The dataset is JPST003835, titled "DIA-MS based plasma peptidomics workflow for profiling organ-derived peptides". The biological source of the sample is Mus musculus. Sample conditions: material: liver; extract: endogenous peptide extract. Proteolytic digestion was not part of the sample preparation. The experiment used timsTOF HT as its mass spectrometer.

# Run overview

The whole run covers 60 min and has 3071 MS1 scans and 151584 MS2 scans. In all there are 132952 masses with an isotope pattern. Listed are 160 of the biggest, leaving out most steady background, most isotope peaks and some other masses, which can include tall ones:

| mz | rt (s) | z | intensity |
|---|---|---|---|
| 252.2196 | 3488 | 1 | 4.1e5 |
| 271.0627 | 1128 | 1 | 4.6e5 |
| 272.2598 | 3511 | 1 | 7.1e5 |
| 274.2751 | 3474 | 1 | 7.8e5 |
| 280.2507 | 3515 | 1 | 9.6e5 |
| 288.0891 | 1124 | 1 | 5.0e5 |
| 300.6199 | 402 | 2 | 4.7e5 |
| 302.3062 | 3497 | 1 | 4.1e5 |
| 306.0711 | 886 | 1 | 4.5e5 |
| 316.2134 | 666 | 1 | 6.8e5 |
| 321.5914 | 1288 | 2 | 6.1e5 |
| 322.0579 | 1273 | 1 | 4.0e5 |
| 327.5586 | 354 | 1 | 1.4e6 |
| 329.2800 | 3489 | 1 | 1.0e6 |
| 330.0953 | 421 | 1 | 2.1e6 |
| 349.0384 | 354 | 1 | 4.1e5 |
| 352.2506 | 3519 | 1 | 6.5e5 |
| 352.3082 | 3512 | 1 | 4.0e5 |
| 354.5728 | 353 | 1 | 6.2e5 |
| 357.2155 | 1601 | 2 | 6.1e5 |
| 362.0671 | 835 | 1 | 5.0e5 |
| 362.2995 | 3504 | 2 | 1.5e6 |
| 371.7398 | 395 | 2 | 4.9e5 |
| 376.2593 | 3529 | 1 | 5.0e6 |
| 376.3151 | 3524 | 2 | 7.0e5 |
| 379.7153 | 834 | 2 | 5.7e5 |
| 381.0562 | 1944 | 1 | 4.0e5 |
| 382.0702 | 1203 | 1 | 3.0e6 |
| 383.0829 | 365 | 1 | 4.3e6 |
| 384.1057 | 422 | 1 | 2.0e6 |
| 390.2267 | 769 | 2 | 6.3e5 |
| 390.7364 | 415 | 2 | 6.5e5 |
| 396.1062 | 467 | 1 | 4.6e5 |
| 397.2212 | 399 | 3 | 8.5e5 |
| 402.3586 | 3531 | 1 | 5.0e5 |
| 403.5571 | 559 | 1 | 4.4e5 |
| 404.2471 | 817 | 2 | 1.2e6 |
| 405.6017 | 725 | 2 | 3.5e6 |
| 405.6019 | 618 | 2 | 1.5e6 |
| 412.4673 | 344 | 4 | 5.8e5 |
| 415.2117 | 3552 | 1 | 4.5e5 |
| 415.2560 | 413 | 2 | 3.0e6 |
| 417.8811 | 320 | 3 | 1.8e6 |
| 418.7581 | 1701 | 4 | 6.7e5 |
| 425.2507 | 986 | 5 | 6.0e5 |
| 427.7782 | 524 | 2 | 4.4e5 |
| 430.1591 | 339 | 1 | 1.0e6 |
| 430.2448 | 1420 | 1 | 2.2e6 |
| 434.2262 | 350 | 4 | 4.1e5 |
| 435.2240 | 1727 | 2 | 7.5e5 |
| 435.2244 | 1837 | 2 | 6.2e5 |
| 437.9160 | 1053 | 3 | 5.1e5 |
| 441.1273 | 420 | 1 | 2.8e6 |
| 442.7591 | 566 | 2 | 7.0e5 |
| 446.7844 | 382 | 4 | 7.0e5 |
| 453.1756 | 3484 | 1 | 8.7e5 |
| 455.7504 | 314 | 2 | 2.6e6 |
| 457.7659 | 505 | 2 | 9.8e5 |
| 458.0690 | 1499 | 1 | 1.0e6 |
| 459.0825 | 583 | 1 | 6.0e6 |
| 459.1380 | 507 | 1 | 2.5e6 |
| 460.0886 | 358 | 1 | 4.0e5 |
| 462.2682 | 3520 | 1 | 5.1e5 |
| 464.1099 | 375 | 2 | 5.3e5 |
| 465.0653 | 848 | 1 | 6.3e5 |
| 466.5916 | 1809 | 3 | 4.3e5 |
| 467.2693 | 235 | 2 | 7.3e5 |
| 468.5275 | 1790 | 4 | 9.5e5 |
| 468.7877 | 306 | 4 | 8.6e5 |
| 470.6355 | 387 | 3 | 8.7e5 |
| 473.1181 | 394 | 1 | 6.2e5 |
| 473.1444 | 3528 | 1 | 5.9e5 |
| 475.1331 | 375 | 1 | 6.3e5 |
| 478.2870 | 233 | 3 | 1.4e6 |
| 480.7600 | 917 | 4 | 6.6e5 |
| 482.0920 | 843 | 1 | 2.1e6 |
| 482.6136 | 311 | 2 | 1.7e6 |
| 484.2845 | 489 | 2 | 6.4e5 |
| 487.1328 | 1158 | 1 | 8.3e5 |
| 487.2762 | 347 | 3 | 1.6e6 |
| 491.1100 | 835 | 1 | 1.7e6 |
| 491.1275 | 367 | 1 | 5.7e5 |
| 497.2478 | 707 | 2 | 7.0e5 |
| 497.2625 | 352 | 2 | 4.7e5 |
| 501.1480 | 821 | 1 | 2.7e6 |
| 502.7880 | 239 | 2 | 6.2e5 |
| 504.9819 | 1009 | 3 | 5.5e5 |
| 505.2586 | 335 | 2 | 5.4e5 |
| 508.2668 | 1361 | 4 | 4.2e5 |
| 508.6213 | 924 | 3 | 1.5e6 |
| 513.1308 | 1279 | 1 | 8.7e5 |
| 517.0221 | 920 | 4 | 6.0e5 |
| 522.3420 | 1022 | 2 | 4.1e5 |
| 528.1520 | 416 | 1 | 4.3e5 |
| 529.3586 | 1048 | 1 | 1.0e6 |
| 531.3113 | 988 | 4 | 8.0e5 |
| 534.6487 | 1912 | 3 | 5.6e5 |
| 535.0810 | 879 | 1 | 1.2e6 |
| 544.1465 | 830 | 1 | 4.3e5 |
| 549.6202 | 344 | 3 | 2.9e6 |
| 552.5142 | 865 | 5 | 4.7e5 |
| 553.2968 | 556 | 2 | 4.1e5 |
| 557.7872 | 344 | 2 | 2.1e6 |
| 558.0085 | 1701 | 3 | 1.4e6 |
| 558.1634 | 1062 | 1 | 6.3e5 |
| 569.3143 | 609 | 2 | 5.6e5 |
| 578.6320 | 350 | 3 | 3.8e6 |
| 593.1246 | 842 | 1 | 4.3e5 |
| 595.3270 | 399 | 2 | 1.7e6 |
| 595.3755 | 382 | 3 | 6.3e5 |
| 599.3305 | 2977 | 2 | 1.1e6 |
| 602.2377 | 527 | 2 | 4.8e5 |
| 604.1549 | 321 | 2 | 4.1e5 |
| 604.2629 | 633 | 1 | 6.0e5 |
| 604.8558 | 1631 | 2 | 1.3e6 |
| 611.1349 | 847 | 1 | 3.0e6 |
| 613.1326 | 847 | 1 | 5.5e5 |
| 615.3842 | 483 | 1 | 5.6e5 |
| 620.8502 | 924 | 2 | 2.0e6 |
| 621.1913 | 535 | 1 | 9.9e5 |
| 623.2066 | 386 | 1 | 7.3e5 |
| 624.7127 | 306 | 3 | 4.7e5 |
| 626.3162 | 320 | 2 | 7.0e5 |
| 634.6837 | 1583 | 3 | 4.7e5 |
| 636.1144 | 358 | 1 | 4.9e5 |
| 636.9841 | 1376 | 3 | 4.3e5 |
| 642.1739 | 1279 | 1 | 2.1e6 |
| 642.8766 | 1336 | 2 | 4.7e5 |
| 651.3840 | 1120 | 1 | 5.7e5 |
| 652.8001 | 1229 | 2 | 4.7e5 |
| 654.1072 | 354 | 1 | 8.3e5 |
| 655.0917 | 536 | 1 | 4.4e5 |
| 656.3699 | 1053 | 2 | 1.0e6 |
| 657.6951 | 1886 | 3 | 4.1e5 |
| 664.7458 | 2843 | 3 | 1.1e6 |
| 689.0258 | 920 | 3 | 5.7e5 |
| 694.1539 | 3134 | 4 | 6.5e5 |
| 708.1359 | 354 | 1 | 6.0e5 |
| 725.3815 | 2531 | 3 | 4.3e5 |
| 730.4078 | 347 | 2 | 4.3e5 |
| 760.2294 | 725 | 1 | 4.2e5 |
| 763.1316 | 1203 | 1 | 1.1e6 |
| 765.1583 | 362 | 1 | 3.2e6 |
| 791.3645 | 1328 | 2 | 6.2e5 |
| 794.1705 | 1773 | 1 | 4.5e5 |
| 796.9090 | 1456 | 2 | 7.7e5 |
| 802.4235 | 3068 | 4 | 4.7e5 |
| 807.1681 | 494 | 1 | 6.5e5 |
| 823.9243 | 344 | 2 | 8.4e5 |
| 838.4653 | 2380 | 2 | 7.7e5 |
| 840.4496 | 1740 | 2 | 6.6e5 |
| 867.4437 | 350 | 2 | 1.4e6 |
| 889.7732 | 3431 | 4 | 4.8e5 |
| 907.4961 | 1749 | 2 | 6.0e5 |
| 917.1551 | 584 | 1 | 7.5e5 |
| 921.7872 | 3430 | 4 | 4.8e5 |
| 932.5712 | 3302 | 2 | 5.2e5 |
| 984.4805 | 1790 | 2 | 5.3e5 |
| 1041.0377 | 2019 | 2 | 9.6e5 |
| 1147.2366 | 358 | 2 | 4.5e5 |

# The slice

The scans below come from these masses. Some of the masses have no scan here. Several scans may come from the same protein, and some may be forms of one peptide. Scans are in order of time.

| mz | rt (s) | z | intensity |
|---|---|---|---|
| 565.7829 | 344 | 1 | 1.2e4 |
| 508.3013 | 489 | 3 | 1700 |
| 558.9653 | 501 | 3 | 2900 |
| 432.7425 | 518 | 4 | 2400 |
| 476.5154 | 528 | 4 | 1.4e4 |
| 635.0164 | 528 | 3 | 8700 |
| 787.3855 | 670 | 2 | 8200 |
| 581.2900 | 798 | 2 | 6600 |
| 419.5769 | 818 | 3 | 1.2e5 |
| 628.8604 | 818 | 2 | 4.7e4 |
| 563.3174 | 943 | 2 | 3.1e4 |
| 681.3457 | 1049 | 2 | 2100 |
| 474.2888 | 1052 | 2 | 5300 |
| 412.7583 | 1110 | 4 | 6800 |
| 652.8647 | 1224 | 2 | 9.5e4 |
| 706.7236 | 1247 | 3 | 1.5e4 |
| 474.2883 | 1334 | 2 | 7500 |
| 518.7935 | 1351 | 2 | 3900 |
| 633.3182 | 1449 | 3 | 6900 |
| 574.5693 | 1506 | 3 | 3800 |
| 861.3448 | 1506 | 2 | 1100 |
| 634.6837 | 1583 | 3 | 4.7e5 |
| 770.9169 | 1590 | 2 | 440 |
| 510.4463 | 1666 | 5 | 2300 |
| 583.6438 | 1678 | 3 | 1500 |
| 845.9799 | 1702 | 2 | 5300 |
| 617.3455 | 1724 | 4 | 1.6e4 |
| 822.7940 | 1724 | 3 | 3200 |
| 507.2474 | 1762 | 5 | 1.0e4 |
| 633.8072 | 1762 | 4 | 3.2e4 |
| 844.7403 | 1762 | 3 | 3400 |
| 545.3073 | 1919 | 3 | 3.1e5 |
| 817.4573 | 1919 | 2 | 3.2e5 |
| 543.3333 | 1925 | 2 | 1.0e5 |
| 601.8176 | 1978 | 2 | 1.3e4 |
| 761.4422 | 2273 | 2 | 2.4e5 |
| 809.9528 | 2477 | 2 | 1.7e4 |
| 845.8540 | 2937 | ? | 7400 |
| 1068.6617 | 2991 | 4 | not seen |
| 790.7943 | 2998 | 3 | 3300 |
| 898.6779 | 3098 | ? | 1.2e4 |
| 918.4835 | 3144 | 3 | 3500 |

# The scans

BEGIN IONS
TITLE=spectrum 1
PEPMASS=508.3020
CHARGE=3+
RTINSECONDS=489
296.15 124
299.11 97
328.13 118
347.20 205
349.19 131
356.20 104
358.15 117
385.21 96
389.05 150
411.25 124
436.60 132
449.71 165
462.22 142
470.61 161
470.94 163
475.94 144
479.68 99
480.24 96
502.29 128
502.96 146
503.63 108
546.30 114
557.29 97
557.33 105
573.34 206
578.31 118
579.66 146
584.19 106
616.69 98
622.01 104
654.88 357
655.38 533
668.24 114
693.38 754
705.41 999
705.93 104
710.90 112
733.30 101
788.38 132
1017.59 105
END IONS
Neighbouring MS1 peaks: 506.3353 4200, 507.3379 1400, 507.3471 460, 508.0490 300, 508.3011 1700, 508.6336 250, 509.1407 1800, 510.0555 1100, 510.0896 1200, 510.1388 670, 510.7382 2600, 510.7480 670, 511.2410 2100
Explained peaks:
693.38,y(7)
347.20,y(7)^2+
411.25,y(8)^2+
1017.59,y(10)
573.34,y(11)^2+
654.88,y(12)^2+
705.41,y(13)^2+
470.61,y(13)^3+
502.29,parent-H2O^3+
470.94,y(13)^3+ isotope
655.38,y(12)^2+ isotope
Likeliest peptide: ITYKPVKHGRPGIG (strong)

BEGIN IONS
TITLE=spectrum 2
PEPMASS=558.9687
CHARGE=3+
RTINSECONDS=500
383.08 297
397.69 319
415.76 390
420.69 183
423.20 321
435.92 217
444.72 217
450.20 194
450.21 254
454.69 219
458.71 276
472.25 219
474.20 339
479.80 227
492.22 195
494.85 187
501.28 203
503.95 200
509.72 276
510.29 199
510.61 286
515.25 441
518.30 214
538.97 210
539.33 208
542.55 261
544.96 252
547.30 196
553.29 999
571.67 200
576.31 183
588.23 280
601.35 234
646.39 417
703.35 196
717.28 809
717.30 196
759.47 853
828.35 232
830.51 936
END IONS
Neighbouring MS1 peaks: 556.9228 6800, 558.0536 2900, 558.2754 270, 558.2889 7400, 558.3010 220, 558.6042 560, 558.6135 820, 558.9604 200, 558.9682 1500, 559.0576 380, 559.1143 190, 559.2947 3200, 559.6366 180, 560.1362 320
Explained peaks:
518.30,y(4)
646.39,y(5)
759.47,y(6)
830.51,y(7)
415.76,y(7)^2+
479.80,y(8)^2+
601.35,y(10)^2+
474.20,b(4)
588.23,b(5)
717.28,b(6)
423.20,b(7)^2+
458.71,b(8)^2+
515.25,b(9)^2+
828.35,b(7)-NH3
450.20,b(8)-NH3^2+
553.29,parent-NH3^3+
Likeliest peptide: RSDDNEKALKTRLE (very strong)

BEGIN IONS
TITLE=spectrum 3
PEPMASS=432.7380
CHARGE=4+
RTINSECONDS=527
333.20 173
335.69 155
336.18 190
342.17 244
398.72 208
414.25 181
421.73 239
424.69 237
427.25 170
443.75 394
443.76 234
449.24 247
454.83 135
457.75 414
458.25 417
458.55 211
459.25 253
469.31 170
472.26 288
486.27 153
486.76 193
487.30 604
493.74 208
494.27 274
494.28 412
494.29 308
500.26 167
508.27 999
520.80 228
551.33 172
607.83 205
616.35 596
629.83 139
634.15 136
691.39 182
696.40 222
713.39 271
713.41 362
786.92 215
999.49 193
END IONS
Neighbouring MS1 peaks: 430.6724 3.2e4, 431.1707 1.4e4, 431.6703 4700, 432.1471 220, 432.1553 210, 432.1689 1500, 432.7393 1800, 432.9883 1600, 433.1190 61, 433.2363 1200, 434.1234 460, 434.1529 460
Explained peaks:
487.30,y(4)
616.35,y(5)
713.39,y(6)
607.83,y(10)^2+
335.69,b(5)^2+
457.75,b(7)^2+
508.27,b(8)^2+
342.17,y(3)-NH3
398.72,y(7)-H2O^2+
449.24,b(7)-NH3^2+
414.25,internal EKR
458.25,b(7)^2+ isotope
Likeliest peptide: REVERLMTPEKRPS (strong)

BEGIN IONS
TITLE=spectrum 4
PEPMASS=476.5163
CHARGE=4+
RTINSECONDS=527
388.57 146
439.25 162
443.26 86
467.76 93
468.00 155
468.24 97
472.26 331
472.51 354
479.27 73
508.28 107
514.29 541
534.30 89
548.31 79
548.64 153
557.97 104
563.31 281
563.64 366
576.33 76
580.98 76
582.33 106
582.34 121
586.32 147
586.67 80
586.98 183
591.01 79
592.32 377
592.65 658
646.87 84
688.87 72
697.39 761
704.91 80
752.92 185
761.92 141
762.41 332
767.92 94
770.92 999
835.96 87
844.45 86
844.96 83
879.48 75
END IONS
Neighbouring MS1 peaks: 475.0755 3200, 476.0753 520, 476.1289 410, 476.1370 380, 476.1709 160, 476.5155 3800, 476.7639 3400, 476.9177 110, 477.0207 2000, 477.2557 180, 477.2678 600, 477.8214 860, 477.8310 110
Explained peaks:
879.48,y(8)
582.34,y(10)^2+
388.57,y(10)^3+
646.87,y(11)^2+
697.39,y(12)^2+
770.92,y(13)^2+
514.29,y(13)^3+
844.45,y(14)^2+
563.31,y(14)^3+
592.32,y(15)^3+
688.87,y(12)-NH3^2+
761.92,y(13)-H2O^2+
762.41,y(13)-NH3^2+
472.26,parent-NH3^4+
472.51,parent-NH3^4+ isotope
563.64,y(14)^3+ isotope
592.65,y(15)^3+ isotope
Likeliest peptide: KSFFTEKRPVNRAVHS (strong)

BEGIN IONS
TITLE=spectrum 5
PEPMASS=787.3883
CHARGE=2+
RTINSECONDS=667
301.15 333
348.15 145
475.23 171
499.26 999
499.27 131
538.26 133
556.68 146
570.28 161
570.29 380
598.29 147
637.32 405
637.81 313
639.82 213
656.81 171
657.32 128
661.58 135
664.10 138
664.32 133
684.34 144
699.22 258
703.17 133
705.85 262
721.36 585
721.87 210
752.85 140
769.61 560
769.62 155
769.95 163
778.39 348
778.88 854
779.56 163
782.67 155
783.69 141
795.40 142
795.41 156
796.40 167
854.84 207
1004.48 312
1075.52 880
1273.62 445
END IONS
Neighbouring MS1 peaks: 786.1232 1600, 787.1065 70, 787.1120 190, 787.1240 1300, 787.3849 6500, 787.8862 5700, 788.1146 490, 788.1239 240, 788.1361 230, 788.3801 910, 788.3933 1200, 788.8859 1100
Explained peaks:
301.15,y(3)
499.26,y(5)
570.29,y(6)
795.40,y(8)
657.32,y(13)^2+
705.85,y(14)^2+
348.15,b(3)
1004.48,b(9)
1075.52,b(10)
538.26,b(10)^2+
1273.62,b(12)
637.32,b(12)^2+
721.36,b(14)^2+
778.39,parent-H2O^2+
778.88,parent-NH3^2+
Likeliest peptide: YPSSSRTPQAPTPAN (very strong)

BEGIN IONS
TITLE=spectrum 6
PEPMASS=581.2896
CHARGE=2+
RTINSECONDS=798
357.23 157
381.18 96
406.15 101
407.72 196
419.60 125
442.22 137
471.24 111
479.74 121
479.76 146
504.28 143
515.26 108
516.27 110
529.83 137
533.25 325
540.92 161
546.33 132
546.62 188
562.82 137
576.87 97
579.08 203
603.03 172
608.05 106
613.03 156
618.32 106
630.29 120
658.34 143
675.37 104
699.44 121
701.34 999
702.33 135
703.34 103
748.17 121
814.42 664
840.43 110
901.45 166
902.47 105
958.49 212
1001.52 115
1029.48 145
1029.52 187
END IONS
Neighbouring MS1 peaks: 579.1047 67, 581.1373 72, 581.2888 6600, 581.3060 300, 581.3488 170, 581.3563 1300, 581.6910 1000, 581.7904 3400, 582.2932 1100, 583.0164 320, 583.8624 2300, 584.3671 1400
Explained peaks:
533.25,b(5)
630.29,b(6)
701.34,b(7)
814.42,b(8)
407.72,b(8)^2+
901.45,b(9)
958.49,b(10)
479.74,b(10)^2+
1029.52,b(11)
515.26,b(11)^2+
442.22,b(9)-H2O^2+
1001.52,a(11)
Likeliest peptide: SSRMAPALSGAN (very strong)

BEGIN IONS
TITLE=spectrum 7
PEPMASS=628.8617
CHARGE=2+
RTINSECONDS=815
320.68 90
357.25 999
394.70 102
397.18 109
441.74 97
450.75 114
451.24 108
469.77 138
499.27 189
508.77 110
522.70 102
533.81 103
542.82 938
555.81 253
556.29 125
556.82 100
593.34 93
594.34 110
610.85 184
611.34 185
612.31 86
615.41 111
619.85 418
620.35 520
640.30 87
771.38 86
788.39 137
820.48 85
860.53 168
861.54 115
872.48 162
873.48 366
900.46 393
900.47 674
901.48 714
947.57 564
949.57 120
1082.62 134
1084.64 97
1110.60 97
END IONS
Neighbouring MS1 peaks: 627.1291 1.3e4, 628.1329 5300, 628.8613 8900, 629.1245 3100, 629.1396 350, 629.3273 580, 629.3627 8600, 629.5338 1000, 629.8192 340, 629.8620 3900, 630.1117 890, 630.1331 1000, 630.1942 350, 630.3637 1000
Explained peaks:
357.25,y(3)
860.53,y(7)
947.57,y(8)
1084.64,y(9)
542.82,y(9)^2+
593.34,y(10)^2+
397.18,b(4)
900.47,b(8)
499.27,b(9)^2+
1110.60,b(10)
555.81,b(10)^2+
533.81,y(9)-H2O^2+
441.74,b(8)-H2O^2+
872.48,a(8)
1082.62,a(10)
619.85,parent-H2O^2+
620.35,parent-NH3^2+
901.48,b(8) isotope
Likeliest peptide: ATHSSRFIPLK (very strong)

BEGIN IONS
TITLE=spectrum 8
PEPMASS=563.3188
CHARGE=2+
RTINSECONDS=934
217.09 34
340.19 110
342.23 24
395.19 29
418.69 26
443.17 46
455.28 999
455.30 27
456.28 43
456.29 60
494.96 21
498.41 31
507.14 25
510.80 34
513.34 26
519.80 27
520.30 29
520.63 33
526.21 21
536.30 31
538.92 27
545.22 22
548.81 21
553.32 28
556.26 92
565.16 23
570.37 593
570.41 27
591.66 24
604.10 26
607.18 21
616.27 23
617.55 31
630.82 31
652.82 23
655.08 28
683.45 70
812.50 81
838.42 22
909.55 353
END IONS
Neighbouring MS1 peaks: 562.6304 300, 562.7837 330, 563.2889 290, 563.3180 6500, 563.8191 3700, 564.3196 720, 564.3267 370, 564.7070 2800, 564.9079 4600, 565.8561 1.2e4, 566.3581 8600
Explained peaks:
570.37,y(5)
683.45,y(6)
342.23,y(6)^2+
812.50,y(7)
909.55,y(8)
455.28,y(8)^2+
519.80,y(9)^2+
217.09,b(2)
443.17,b(4)
556.26,b(5)
838.42,b(8)
456.29,y(4)-NH3
510.80,y(9)-H2O^2+
340.19,internal PEI
Likeliest peptide: SEPEIPKGIR (very strong)

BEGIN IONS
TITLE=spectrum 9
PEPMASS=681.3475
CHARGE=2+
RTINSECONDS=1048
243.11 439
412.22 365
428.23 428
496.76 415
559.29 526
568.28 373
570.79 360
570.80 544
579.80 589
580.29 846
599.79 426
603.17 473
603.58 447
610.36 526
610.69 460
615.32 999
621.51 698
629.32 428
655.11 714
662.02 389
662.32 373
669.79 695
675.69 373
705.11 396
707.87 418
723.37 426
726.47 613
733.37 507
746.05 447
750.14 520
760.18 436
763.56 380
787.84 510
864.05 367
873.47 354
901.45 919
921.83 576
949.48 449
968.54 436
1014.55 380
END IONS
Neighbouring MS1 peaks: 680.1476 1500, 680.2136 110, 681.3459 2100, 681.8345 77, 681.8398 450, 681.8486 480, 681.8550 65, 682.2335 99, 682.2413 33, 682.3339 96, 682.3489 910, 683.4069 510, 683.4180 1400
Relative to scan 6, the neutral mass is about 200.12 Da heavier. Shifted by that mass, divided by the ion's charge: that scan's b(5) to 733.37 (b(7) here), b(7) to 901.45 (b(9) here), b(8) to 1014.55 (b(10) here), b(10)^2+ to 579.80 (b(12)^2+ here), b(11)^2+ to 615.32 (b(13)^2+ here).
Explained peaks:
629.32,y(7)
662.32,b(6)
733.37,b(7)
901.45,b(9)
1014.55,b(10)
579.80,b(12)^2+
615.32,b(13)^2+
243.11,y(3)-H2O
570.79,b(12)-H2O^2+
873.47,a(9)
Likeliest peptide: LSSSRMAPALSGAN (strong)

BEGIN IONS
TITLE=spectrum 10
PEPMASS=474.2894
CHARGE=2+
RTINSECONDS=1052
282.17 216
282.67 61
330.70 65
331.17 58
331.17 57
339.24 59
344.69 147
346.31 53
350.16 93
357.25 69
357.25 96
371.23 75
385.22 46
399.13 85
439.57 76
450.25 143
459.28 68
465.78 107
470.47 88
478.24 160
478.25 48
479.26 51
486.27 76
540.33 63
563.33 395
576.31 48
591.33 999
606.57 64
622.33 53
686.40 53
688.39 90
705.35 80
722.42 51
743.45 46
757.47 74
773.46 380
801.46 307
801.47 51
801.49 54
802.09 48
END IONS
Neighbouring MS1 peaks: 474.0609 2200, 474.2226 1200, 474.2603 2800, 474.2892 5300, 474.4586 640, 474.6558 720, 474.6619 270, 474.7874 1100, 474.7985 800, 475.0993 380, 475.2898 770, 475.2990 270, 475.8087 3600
Relative to scan 7, the neutral mass is about 309.14 Da lighter. The peaks in common include scan 7's y(3). Shifted by that mass, divided by the ion's charge: that scan's b(8) to 591.33 (b(5) here), b(9)^2+ to 344.69 (b(6)^2+ here), b(10) to 801.46 (b(7) here).
Explained peaks:
357.25,y(3)
331.17,b(3)
478.24,b(4)
591.33,b(5)
688.39,b(6)
344.69,b(6)^2+
801.46,b(7)
339.24,y(3)-H2O
563.33,a(5)
773.46,a(7)
465.78,parent-NH3^2+
Likeliest peptide: SSRFIPLK (very strong)

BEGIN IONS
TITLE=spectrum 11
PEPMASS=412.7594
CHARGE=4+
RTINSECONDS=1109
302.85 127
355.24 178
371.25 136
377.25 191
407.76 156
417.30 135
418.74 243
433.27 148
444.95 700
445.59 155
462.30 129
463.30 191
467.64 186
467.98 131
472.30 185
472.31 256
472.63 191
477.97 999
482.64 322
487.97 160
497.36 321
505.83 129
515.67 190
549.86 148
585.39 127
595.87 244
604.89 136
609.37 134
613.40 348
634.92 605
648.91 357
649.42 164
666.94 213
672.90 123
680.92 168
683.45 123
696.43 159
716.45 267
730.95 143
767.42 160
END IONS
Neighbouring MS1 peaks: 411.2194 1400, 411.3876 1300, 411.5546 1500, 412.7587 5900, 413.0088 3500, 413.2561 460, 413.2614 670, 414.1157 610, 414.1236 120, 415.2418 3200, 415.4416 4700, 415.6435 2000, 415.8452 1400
Explained peaks:
355.24,b(3)
613.40,b(10)^2+
648.91,b(11)^2+
716.45,y(12)-H2O^2+
604.89,b(10)-NH3^2+
Likeliest peptide: VVRLKPTRKFAYLG (weak)

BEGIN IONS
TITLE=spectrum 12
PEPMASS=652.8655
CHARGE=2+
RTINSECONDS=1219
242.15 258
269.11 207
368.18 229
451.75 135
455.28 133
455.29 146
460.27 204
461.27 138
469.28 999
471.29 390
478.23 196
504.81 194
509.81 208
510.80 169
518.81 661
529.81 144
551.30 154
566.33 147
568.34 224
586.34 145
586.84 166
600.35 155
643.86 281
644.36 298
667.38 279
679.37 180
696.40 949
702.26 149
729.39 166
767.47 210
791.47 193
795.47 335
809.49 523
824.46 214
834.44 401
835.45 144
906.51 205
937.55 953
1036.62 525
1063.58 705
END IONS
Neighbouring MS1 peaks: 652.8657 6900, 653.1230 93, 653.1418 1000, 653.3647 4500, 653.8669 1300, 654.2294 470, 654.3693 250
Explained peaks:
269.11,y(2)
368.18,y(3)
834.44,y(7)
1063.58,y(9)
242.15,b(2)
471.29,b(4)
568.34,b(5)
696.40,b(6)
809.49,b(7)
937.55,b(8)
469.28,b(8)^2+
1036.62,b(9)
518.81,b(9)^2+
600.35,b(10)^2+
478.23,y(4)-H2O
791.47,b(7)-H2O
460.27,b(8)-H2O^2+
509.81,b(9)-H2O^2+
643.86,parent-H2O^2+
644.36,parent-NH3^2+
566.33,internal PQIQV
729.39,internal PQIQVY
Likeliest peptide: IQKTPQIQVYS (very strong)

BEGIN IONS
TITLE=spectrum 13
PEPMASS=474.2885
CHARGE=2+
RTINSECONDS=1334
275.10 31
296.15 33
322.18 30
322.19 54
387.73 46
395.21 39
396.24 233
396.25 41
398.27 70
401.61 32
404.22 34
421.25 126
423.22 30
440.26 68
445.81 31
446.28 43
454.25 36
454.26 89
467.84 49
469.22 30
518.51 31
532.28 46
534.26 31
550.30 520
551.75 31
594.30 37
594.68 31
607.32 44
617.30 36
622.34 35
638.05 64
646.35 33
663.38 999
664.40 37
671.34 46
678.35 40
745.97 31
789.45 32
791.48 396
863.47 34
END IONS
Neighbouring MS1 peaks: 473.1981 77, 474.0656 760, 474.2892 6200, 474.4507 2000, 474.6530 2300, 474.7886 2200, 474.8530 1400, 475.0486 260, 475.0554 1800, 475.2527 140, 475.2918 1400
Explained peaks:
421.25,y(3)
550.30,y(4)
663.38,y(5)
791.48,y(6)
396.24,y(6)^2+
398.27,b(4)
404.22,y(3)-NH3
532.28,y(4)-H2O
646.35,y(5)-NH3
387.73,y(6)-NH3^2+
Likeliest peptide: GVKLEVFR (very strong)

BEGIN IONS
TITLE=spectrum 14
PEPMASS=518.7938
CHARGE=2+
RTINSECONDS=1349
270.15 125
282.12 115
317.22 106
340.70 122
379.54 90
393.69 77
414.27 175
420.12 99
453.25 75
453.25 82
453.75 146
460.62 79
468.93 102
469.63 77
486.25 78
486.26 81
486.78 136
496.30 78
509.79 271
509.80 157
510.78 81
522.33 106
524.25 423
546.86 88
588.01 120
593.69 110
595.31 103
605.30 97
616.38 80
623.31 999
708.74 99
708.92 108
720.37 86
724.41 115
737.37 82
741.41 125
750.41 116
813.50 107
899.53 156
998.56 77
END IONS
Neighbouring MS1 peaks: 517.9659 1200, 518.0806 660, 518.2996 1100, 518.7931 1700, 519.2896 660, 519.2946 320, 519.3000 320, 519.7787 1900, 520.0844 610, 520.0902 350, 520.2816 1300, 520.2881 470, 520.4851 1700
Explained peaks:
317.22,y(3)
414.27,y(4)
899.53,y(9)
282.12,b(3)
524.25,b(5)
623.31,b(6)
720.37,b(7)
453.25,b(9)^2+
605.30,b(6)-H2O
509.79,parent-H2O^2+
Likeliest peptide: HSGLEVPKGL (very strong)

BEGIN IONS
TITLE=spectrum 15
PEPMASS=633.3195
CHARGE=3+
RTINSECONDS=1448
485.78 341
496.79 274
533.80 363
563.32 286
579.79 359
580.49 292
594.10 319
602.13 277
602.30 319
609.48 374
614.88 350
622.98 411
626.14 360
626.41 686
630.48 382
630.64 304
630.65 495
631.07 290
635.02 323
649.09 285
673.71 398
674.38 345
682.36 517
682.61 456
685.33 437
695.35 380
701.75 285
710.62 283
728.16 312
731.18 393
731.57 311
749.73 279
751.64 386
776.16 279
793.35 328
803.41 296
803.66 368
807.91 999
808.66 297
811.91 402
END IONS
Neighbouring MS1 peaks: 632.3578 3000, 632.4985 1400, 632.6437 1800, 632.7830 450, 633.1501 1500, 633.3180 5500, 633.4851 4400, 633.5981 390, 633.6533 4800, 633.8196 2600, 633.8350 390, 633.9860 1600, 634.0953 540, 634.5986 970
Explained peaks: none
Likeliest peptide: no confident match

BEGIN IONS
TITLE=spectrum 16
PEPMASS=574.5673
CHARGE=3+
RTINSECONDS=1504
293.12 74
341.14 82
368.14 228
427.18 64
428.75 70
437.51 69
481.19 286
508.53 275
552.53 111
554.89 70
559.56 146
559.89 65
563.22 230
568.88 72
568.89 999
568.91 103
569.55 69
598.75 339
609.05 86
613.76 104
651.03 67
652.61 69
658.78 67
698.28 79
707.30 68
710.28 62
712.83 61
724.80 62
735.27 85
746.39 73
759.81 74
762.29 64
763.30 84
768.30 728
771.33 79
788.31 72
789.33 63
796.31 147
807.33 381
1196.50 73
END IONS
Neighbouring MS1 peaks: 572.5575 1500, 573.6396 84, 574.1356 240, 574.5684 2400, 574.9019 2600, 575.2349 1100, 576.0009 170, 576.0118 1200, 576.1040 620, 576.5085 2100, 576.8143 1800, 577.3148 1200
Explained peaks:
563.22,y(4)
710.28,y(5)
807.33,y(6)
1196.50,y(9)
598.75,y(9)^2+
724.80,y(11)^2+
768.30,y(12)^2+
293.12,y(2)-H2O
789.33,y(6)-H2O
568.89,parent-NH3^3+
Likeliest peptide: WSDHPEYPFHDEY (very strong)

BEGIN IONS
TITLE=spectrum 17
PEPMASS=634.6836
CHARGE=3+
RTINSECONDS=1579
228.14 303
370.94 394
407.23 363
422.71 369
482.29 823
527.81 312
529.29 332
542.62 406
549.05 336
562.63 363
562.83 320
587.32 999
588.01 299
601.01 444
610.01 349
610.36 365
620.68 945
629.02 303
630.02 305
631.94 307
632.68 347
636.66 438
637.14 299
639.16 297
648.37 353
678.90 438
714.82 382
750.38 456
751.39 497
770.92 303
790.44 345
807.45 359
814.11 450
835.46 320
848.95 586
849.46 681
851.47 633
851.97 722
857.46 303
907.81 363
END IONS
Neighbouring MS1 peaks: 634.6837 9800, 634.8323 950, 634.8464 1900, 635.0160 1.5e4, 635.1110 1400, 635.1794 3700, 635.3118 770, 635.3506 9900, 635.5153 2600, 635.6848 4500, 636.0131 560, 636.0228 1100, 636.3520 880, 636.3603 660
Explained peaks:
587.32,y(7)
750.38,y(8)
849.46,y(9)
857.46,b(17)^2+
678.90,y(13)-NH3^2+
807.45,y(16)-NH3^2+
848.95,b(17)-NH3^2+
629.02,parent-NH3^3+
Likeliest peptide: [Acetyl]-AASGEARRVLVYGGRGALG (weak)

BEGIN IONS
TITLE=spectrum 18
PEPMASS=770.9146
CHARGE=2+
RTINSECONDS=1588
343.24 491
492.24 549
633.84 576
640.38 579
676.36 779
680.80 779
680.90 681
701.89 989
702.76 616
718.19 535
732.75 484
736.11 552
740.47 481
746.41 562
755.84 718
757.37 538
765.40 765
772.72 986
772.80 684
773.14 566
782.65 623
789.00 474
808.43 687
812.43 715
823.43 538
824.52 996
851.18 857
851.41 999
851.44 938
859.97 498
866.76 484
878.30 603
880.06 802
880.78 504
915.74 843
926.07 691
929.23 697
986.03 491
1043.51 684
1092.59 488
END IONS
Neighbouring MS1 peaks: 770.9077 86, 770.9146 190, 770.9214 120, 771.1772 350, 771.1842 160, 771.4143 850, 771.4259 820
Explained peaks:
1092.59,b(10)
640.38,b(6)-H2O
Likeliest peptide: TKLDLSSLAYSGKGT (weak)

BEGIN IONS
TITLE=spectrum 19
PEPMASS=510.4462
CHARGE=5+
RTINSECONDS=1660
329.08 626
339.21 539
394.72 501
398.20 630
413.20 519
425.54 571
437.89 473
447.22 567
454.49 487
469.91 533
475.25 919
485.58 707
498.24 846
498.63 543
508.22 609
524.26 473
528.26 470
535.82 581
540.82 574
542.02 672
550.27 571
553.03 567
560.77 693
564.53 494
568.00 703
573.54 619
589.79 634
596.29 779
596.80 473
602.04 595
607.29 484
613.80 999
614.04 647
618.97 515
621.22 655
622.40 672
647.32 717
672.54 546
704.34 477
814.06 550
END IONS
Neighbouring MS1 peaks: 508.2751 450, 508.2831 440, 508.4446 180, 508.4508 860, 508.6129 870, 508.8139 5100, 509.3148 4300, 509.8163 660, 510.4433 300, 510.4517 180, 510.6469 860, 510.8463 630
Explained peaks:
596.29,b(10)^2+
Likeliest peptide: HETETPRPKDFLSKFYM[Oxidation]GHDP (weak)

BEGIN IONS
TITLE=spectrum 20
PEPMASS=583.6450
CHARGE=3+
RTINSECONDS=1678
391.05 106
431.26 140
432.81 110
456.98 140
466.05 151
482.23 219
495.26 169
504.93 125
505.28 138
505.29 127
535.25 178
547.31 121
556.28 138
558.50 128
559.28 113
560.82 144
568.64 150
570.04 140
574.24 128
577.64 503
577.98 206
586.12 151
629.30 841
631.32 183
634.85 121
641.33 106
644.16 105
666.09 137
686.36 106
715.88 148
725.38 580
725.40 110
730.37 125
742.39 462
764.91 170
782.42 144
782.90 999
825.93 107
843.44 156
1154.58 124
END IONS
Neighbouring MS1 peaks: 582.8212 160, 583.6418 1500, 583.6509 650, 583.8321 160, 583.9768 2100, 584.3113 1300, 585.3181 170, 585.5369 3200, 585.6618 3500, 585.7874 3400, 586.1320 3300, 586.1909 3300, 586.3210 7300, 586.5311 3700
Explained peaks:
482.23,y(4)
629.30,y(5)
742.39,y(6)
843.44,y(7)
641.33,y(10)^2+
725.38,y(12)^2+
560.82,b(10)^2+
725.40,b(7)-H2O
495.26,b(9)-H2O^2+
577.64,parent-H2O^3+
Likeliest peptide: GKNPAKFYTLFGRSY (strong)

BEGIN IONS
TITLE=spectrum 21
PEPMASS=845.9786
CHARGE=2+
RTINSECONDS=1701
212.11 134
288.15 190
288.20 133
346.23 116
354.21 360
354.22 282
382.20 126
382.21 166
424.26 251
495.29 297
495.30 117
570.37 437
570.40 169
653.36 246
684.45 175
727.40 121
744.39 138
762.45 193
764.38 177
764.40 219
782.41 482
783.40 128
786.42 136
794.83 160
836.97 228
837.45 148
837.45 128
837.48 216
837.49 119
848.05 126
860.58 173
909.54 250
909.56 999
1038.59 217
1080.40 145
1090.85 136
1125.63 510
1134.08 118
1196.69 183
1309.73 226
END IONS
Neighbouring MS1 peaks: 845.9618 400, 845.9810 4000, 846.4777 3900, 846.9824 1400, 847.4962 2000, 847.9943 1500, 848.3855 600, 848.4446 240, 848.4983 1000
Against scan 8, the neutral mass is about 565.32 Da heavier. Recurring here: that scan's y(5) and y(8). Shifted by that mass: scan 8's b(2) to 782.41 (b(8) here).
Explained peaks:
288.20,y(2)
570.37,y(5)
909.56,y(8)
1038.59,y(9)
1125.63,y(10)
1196.69,y(11)
1309.73,y(12)
382.21,b(4)
495.29,b(5)
653.36,b(7)
782.41,b(8)
764.40,b(8)-H2O
354.21,a(4)
836.97,parent-H2O^2+
837.45,parent-NH3^2+
424.26,internal PNVL
Likeliest peptide: APNVLASEPEIPKGIR (strong)

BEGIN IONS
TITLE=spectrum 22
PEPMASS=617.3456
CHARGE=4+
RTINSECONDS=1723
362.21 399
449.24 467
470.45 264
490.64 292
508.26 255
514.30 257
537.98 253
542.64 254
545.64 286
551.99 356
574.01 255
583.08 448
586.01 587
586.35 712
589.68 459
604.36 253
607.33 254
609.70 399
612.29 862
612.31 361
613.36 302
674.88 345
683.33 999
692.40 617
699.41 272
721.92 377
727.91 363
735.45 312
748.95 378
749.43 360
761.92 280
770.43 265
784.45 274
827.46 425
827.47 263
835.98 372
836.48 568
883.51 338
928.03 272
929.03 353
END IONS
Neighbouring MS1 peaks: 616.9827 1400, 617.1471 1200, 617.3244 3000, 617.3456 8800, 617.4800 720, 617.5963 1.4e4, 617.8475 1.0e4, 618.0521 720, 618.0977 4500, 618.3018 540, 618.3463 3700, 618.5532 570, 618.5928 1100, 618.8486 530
Explained peaks:
362.21,y(4)
449.24,y(5)
612.29,y(6)
683.33,y(7)
699.41,b(6)
514.30,b(9)^2+
692.40,b(12)^2+
748.95,b(13)^2+
835.98,b(15)^2+
928.03,b(17)^2+
761.92,y(15)-H2O^2+
827.46,b(15)-NH3^2+
883.51,b(16)-H2O^2+
836.48,b(15)^2+ isotope
Likeliest peptide: RELTKALNTKLDLSSLAYSGKGT (strong)

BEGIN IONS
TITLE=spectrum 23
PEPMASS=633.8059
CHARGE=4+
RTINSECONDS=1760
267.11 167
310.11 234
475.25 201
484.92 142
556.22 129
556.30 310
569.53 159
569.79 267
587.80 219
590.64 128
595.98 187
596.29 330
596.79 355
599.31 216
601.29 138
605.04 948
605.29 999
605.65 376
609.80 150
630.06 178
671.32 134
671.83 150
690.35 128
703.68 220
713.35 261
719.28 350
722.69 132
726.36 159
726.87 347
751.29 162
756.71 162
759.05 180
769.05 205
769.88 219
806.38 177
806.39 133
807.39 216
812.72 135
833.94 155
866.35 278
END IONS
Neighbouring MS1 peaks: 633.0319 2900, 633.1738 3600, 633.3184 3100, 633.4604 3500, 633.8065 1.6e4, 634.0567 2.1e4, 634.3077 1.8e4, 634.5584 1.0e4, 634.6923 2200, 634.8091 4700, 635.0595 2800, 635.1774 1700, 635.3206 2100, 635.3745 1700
Explained peaks:
556.22,y(5)
719.28,y(6)
866.35,y(7)
671.32,y(11)^2+
267.11,b(2)
596.29,b(10)^2+
726.36,b(12)^2+
769.88,b(13)^2+
833.94,b(14)^2+
556.30,b(14)^3+
806.38,b(20)^3+
310.11,internal GHD
596.79,b(10)^2+ isotope
Likeliest peptide: HETETPRPKDFLSKFYMGHDP (strong)

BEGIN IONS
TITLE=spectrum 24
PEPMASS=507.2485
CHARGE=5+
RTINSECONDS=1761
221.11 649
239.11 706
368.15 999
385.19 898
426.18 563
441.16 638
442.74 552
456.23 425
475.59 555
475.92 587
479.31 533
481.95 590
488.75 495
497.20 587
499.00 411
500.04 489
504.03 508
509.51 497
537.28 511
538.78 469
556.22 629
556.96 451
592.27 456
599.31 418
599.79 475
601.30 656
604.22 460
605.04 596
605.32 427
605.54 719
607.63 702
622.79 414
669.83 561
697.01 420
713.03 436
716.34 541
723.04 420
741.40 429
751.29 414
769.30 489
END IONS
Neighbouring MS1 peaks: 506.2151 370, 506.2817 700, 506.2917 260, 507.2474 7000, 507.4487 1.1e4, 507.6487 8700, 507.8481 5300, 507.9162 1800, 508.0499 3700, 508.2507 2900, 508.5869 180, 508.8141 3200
Explained peaks:
556.22,y(5)
368.15,b(3)
497.20,b(4)
538.78,b(9)^2+
669.83,b(11)^2+
605.32,b(15)^3+
239.11,a(2)
441.16,internal MGHD
479.31,internal PRPK
Likeliest peptide: HETETPRPKDFLSKFYMGHDP (strong)

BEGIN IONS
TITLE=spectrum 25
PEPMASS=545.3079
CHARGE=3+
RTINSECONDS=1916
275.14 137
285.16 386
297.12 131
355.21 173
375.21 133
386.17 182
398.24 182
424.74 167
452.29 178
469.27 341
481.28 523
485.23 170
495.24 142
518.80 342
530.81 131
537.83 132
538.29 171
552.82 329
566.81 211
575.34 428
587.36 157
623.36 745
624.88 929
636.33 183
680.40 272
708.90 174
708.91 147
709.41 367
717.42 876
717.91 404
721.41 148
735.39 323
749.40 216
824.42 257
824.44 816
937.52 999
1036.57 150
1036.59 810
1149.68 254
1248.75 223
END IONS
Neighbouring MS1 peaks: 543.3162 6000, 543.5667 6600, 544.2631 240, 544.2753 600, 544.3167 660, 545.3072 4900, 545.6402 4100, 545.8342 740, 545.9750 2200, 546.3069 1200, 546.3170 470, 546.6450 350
Explained peaks:
709.41,y(7)
355.21,y(7)^2+
824.44,y(8)
937.52,y(9)
469.27,y(9)^2+
1036.59,y(10)
518.80,y(10)^2+
1149.68,y(11)
575.34,y(11)^2+
1248.75,y(12)
624.88,y(12)^2+
717.42,y(14)^2+
386.17,b(4)
485.23,b(5)
680.40,y(13)-NH3^2+
708.90,y(14)-NH3^2+
285.16,internal GQV
398.24,internal GQVL
Likeliest peptide: AEGQVLVLDGRGHLLG (strong)

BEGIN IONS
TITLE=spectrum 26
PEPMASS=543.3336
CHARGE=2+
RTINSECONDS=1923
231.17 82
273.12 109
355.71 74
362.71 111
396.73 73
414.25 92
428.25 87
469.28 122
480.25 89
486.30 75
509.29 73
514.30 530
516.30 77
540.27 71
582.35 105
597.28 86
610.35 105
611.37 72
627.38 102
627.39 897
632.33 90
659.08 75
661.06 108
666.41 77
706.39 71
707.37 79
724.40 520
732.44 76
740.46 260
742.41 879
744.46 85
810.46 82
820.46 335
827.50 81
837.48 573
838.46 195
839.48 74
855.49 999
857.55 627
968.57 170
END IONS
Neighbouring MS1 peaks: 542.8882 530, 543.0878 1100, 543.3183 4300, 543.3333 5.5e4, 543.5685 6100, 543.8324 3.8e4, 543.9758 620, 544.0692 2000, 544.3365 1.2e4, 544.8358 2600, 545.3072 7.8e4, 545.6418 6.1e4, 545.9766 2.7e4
Explained peaks:
231.17,y(2)
744.46,y(7)
857.55,y(8)
742.41,b(7)
855.49,b(8)
428.25,b(8)^2+
968.57,b(9)
724.40,b(7)-H2O
362.71,b(7)-H2O^2+
837.48,b(8)-H2O
838.46,b(8)-NH3
827.50,a(8)
Likeliest peptide: EVLKTNGLLV (very strong)

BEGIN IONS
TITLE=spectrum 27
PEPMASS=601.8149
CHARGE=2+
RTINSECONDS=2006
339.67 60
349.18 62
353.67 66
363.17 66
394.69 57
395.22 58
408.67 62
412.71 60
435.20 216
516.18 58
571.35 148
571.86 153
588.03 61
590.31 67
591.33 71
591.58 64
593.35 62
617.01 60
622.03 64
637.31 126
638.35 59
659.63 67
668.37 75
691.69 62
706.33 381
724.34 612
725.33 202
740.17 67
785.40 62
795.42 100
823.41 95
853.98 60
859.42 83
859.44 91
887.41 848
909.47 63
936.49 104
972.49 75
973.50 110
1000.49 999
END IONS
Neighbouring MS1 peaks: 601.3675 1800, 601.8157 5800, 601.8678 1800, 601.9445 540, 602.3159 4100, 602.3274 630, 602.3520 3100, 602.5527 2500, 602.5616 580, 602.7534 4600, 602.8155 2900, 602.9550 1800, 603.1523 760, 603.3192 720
Explained peaks:
637.31,b(5)
724.34,b(6)
887.41,b(7)
1000.49,b(8)
706.33,b(6)-H2O
353.67,b(6)-H2O^2+
823.41,b(7)-CH4SO
435.20,b(7)-H2O^2+
936.49,b(8)-CH4SO
859.42,a(7)
Likeliest peptide: M[Oxidation]RYVASYLLA (strong)

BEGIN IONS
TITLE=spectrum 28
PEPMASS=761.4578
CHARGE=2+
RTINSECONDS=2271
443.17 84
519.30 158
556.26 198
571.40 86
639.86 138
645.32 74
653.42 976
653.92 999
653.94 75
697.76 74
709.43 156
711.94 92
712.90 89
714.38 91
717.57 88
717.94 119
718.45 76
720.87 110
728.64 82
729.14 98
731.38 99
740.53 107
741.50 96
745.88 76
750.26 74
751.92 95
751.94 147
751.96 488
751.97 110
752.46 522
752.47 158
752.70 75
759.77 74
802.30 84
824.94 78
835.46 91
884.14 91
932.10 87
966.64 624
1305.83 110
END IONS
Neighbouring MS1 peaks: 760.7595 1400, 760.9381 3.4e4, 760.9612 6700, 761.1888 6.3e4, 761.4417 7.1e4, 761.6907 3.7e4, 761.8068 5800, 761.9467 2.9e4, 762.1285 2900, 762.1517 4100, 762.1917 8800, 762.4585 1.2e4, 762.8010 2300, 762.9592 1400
Compared with scan 8, this peptide measures about 396.28 Da heavier. Shared peaks include that scan's b(4) and b(5). Moved by the same mass, divided by the ion's charge: scan 8's y(5) to 966.64 (y(9) here), y(8) to 1305.83 (y(12) here), y(8)^2+ to 653.42 (y(12)^2+ here), y(9)^2+ to 717.94 (y(13)^2+ here).
Explained peaks:
571.40,y(5)
741.50,y(7)
966.64,y(9)
1305.83,y(12)
653.42,y(12)^2+
717.94,y(13)^2+
443.17,b(4)
556.26,b(5)
709.43,y(13)-NH3^2+
752.46,parent-H2O^2+
653.92,y(12)^2+ isotope
Likeliest peptide: SEPEIPKGIRAVLL (strong)

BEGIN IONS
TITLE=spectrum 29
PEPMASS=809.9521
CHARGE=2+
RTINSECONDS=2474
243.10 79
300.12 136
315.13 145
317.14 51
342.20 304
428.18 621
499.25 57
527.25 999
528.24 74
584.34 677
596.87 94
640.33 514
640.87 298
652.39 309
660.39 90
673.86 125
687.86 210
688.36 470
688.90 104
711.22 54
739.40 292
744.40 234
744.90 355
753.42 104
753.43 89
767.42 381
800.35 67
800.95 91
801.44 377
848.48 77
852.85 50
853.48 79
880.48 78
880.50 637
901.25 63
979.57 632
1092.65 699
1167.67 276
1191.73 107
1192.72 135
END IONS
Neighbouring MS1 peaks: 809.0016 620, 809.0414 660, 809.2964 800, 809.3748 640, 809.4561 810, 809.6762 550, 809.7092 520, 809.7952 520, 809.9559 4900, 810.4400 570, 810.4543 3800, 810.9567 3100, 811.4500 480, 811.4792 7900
Explained peaks:
652.39,y(6)
767.42,y(7)
880.50,y(8)
979.57,y(9)
1092.65,y(10)
1191.73,y(11)
660.39,y(12)^2+
688.90,y(13)^2+
753.43,y(14)^2+
243.10,b(2)
300.12,b(3)
428.18,b(4)
527.25,b(5)
640.33,b(6)
739.40,b(7)
687.86,b(13)^2+
744.40,b(14)^2+
744.90,y(14)-NH3^2+
499.25,a(5)
800.95,parent-H2O^2+
801.44,parent-NH3^2+
315.13,internal EGQ
Likeliest peptide: [Acetyl]-AEGQVLVLDGRGHLL (very strong)

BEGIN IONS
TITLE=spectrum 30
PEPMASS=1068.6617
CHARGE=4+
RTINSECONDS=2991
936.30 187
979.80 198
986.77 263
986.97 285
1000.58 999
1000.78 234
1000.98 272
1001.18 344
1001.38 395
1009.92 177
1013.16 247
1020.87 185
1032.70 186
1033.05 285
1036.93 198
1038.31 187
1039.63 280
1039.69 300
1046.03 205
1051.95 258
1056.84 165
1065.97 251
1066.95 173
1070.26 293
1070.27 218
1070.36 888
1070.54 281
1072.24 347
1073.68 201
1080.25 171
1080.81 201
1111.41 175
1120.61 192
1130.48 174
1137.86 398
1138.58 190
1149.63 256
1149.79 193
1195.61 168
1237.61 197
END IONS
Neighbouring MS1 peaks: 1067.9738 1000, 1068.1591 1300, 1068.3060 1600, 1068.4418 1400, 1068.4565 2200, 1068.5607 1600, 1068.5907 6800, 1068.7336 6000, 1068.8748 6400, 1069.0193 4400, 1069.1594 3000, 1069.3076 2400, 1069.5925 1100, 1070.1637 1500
Explained peaks: none
Likeliest peptide: unassigned

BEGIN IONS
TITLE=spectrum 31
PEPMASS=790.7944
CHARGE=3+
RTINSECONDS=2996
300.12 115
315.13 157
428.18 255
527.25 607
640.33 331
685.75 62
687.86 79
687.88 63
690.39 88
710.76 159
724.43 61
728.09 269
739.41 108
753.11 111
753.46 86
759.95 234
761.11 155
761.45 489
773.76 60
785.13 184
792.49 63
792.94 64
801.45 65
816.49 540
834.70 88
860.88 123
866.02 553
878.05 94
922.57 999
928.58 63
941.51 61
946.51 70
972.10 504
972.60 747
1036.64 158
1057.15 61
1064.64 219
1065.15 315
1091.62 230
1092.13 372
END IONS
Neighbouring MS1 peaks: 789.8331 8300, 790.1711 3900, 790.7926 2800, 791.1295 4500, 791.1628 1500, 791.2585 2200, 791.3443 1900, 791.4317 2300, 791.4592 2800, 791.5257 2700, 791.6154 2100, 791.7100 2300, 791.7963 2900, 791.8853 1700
Relative to scan 29, this peptide measures about 751.47 Da heavier. Recurring here: scan 29's b(3), b(4), b(5), b(6), b(7) and b(13)^2+. Shifted by that mass, divided by the ion's charge: that scan's y(13)^2+ to 1064.64 (y(21)^2+ here).
Explained peaks:
759.95,y(15)^2+
816.49,y(16)^2+
866.02,y(17)^2+
922.57,y(18)^2+
972.10,y(19)^2+
1064.64,y(21)^2+
753.11,y(22)^3+
300.12,b(3)
428.18,b(4)
527.25,b(5)
640.33,b(6)
739.41,b(7)
687.86,b(13)^2+
1091.62,b(21)^2+
753.46,y(8)-NH3
785.13,parent-NH3^3+
315.13,internal EGQ
972.60,y(19)^2+ isotope
1065.15,y(21)^2+ isotope
1092.13,b(21)^2+ isotope
Likeliest peptide: [Acetyl]-AEGQVLVLDGRGHLLGRLAAIVA (strong)

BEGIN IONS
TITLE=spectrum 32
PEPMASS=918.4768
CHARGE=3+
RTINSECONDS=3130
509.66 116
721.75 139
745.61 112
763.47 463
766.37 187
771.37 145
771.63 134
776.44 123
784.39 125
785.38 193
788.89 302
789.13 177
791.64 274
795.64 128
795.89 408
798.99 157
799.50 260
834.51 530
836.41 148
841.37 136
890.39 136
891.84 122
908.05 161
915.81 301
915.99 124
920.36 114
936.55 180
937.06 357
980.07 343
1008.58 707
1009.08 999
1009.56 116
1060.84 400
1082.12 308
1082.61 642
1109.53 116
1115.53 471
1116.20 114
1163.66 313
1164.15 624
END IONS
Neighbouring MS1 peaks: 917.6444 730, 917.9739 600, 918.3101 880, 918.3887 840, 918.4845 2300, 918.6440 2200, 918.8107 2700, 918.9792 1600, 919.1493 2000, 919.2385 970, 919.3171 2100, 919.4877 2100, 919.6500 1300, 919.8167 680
Explained peaks: none
Likeliest peptide: none found

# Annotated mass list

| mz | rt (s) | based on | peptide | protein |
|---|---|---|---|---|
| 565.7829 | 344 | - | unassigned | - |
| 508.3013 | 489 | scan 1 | ITYKPVKHGRPGIG | Rps15 |
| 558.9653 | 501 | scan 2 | RSDDNEKALKTRLE | Ak2 |
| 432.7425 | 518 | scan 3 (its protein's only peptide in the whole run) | REVERLMTPEKRPS | Faah (rests on one peptide) |
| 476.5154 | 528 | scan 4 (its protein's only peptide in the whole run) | KSFFTEKRPVNRAVHS | Tmed3 (rests on one peptide) |
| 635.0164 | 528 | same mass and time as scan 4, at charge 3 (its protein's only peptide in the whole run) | KSFFTEKRPVNRAVHS | Tmed3 (rests on one peptide) |
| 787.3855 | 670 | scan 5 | YPSSSRTPQAPTPAN | Srrm2 |
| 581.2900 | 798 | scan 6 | SSRMAPALSGAN | Srrm2 |
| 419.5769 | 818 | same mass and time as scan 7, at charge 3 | ATHSSRFIPLK | Rps15 |
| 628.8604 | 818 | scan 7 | ATHSSRFIPLK | Rps15 |
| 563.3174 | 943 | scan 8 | SEPEIPKGIR | Ak2 |
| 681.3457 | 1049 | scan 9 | LSSSRMAPALSGAN | Srrm2 |
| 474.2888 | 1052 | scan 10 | SSRFIPLK | Rps15 |
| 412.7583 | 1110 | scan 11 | VVRLKPTRKFAYLG (uncertain) | Rpl13a, if the peptide is right |
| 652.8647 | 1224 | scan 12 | IQKTPQIQVYS | B2m |
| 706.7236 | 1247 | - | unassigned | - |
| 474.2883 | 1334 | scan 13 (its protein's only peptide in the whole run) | GVKLEVFR | Pet100 (rests on one peptide) |
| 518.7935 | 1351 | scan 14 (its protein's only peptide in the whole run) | HSGLEVPKGL | Spryd4 (rests on one peptide) |
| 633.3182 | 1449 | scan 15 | unassigned | - |
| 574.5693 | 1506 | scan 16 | WSDHPEYPFHDEY | Akr1d1 |
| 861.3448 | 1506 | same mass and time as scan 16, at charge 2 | WSDHPEYPFHDEY | Akr1d1 |
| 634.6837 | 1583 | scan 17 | [Acetyl]-AASGEARRVLVYGGRGALG (uncertain) | Qdpr, if the peptide is right |
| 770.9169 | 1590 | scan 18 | TKLDLSSLAYSGKGT (uncertain) | Fxn, if the peptide is right |
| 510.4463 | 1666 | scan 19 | HETETPRPKDFLSKFYM[Oxidation]GHDP (uncertain) | Ndufa6, if the peptide is right |
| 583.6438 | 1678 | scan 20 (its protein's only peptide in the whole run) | GKNPAKFYTLFGRSY | Eprs1 (rests on one peptide) |
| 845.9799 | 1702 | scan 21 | APNVLASEPEIPKGIR | Ak2 |
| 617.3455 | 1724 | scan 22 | RELTKALNTKLDLSSLAYSGKGT | Fxn |
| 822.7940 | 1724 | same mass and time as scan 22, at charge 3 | RELTKALNTKLDLSSLAYSGKGT | Fxn |
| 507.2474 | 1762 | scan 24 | HETETPRPKDFLSKFYMGHDP | Ndufa6 |
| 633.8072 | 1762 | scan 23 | HETETPRPKDFLSKFYMGHDP | Ndufa6 |
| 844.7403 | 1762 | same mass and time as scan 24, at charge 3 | HETETPRPKDFLSKFYMGHDP | Ndufa6 |
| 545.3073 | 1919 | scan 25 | AEGQVLVLDGRGHLLG | Rpl13a |
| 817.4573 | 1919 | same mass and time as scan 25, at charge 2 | AEGQVLVLDGRGHLLG | Rpl13a |
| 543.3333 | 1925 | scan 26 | EVLKTNGLLV | Rpl13a |
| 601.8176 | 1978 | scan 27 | M[Oxidation]RYVASYLLA | Rplp2 |
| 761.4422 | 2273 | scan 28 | SEPEIPKGIRAVLL | Ak2 |
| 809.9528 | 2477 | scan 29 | [Acetyl]-AEGQVLVLDGRGHLL | Rpl13a |
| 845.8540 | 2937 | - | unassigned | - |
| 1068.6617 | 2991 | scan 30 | unassigned | - |
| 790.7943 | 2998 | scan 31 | [Acetyl]-AEGQVLVLDGRGHLLGRLAAIVA | Rpl13a |
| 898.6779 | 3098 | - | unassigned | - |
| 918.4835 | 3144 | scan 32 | unassigned | - |

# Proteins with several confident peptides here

- Scans 1, 7 and 10: 3 peptides of Small ribosomal subunit protein uS19 (Rps15, P62843). These scans cover residues 121-145 of its 145 residues.
- Scans 2, 8, 21 and 28: 4 peptides of Adenylate kinase 2, mitochondrial (Ak2, Q9WTP6). These scans cover residues 2-21 and 175-188 of its 239 residues.
- Scans 5, 6 and 9: 3 peptides of Serine/arginine repetitive matrix protein 2 (Srrm2, Q8BTI8). These scans cover residues 2275-2289 and 2319-2332 of its 2703 residues.
- Scans 25, 26, 29 and 31: 4 peptides of Large ribosomal subunit protein uL13 (Rpl13a, P19253). These scans cover residues 2-24 and 194-203 of its 203 residues. Scan 11 may belong here too.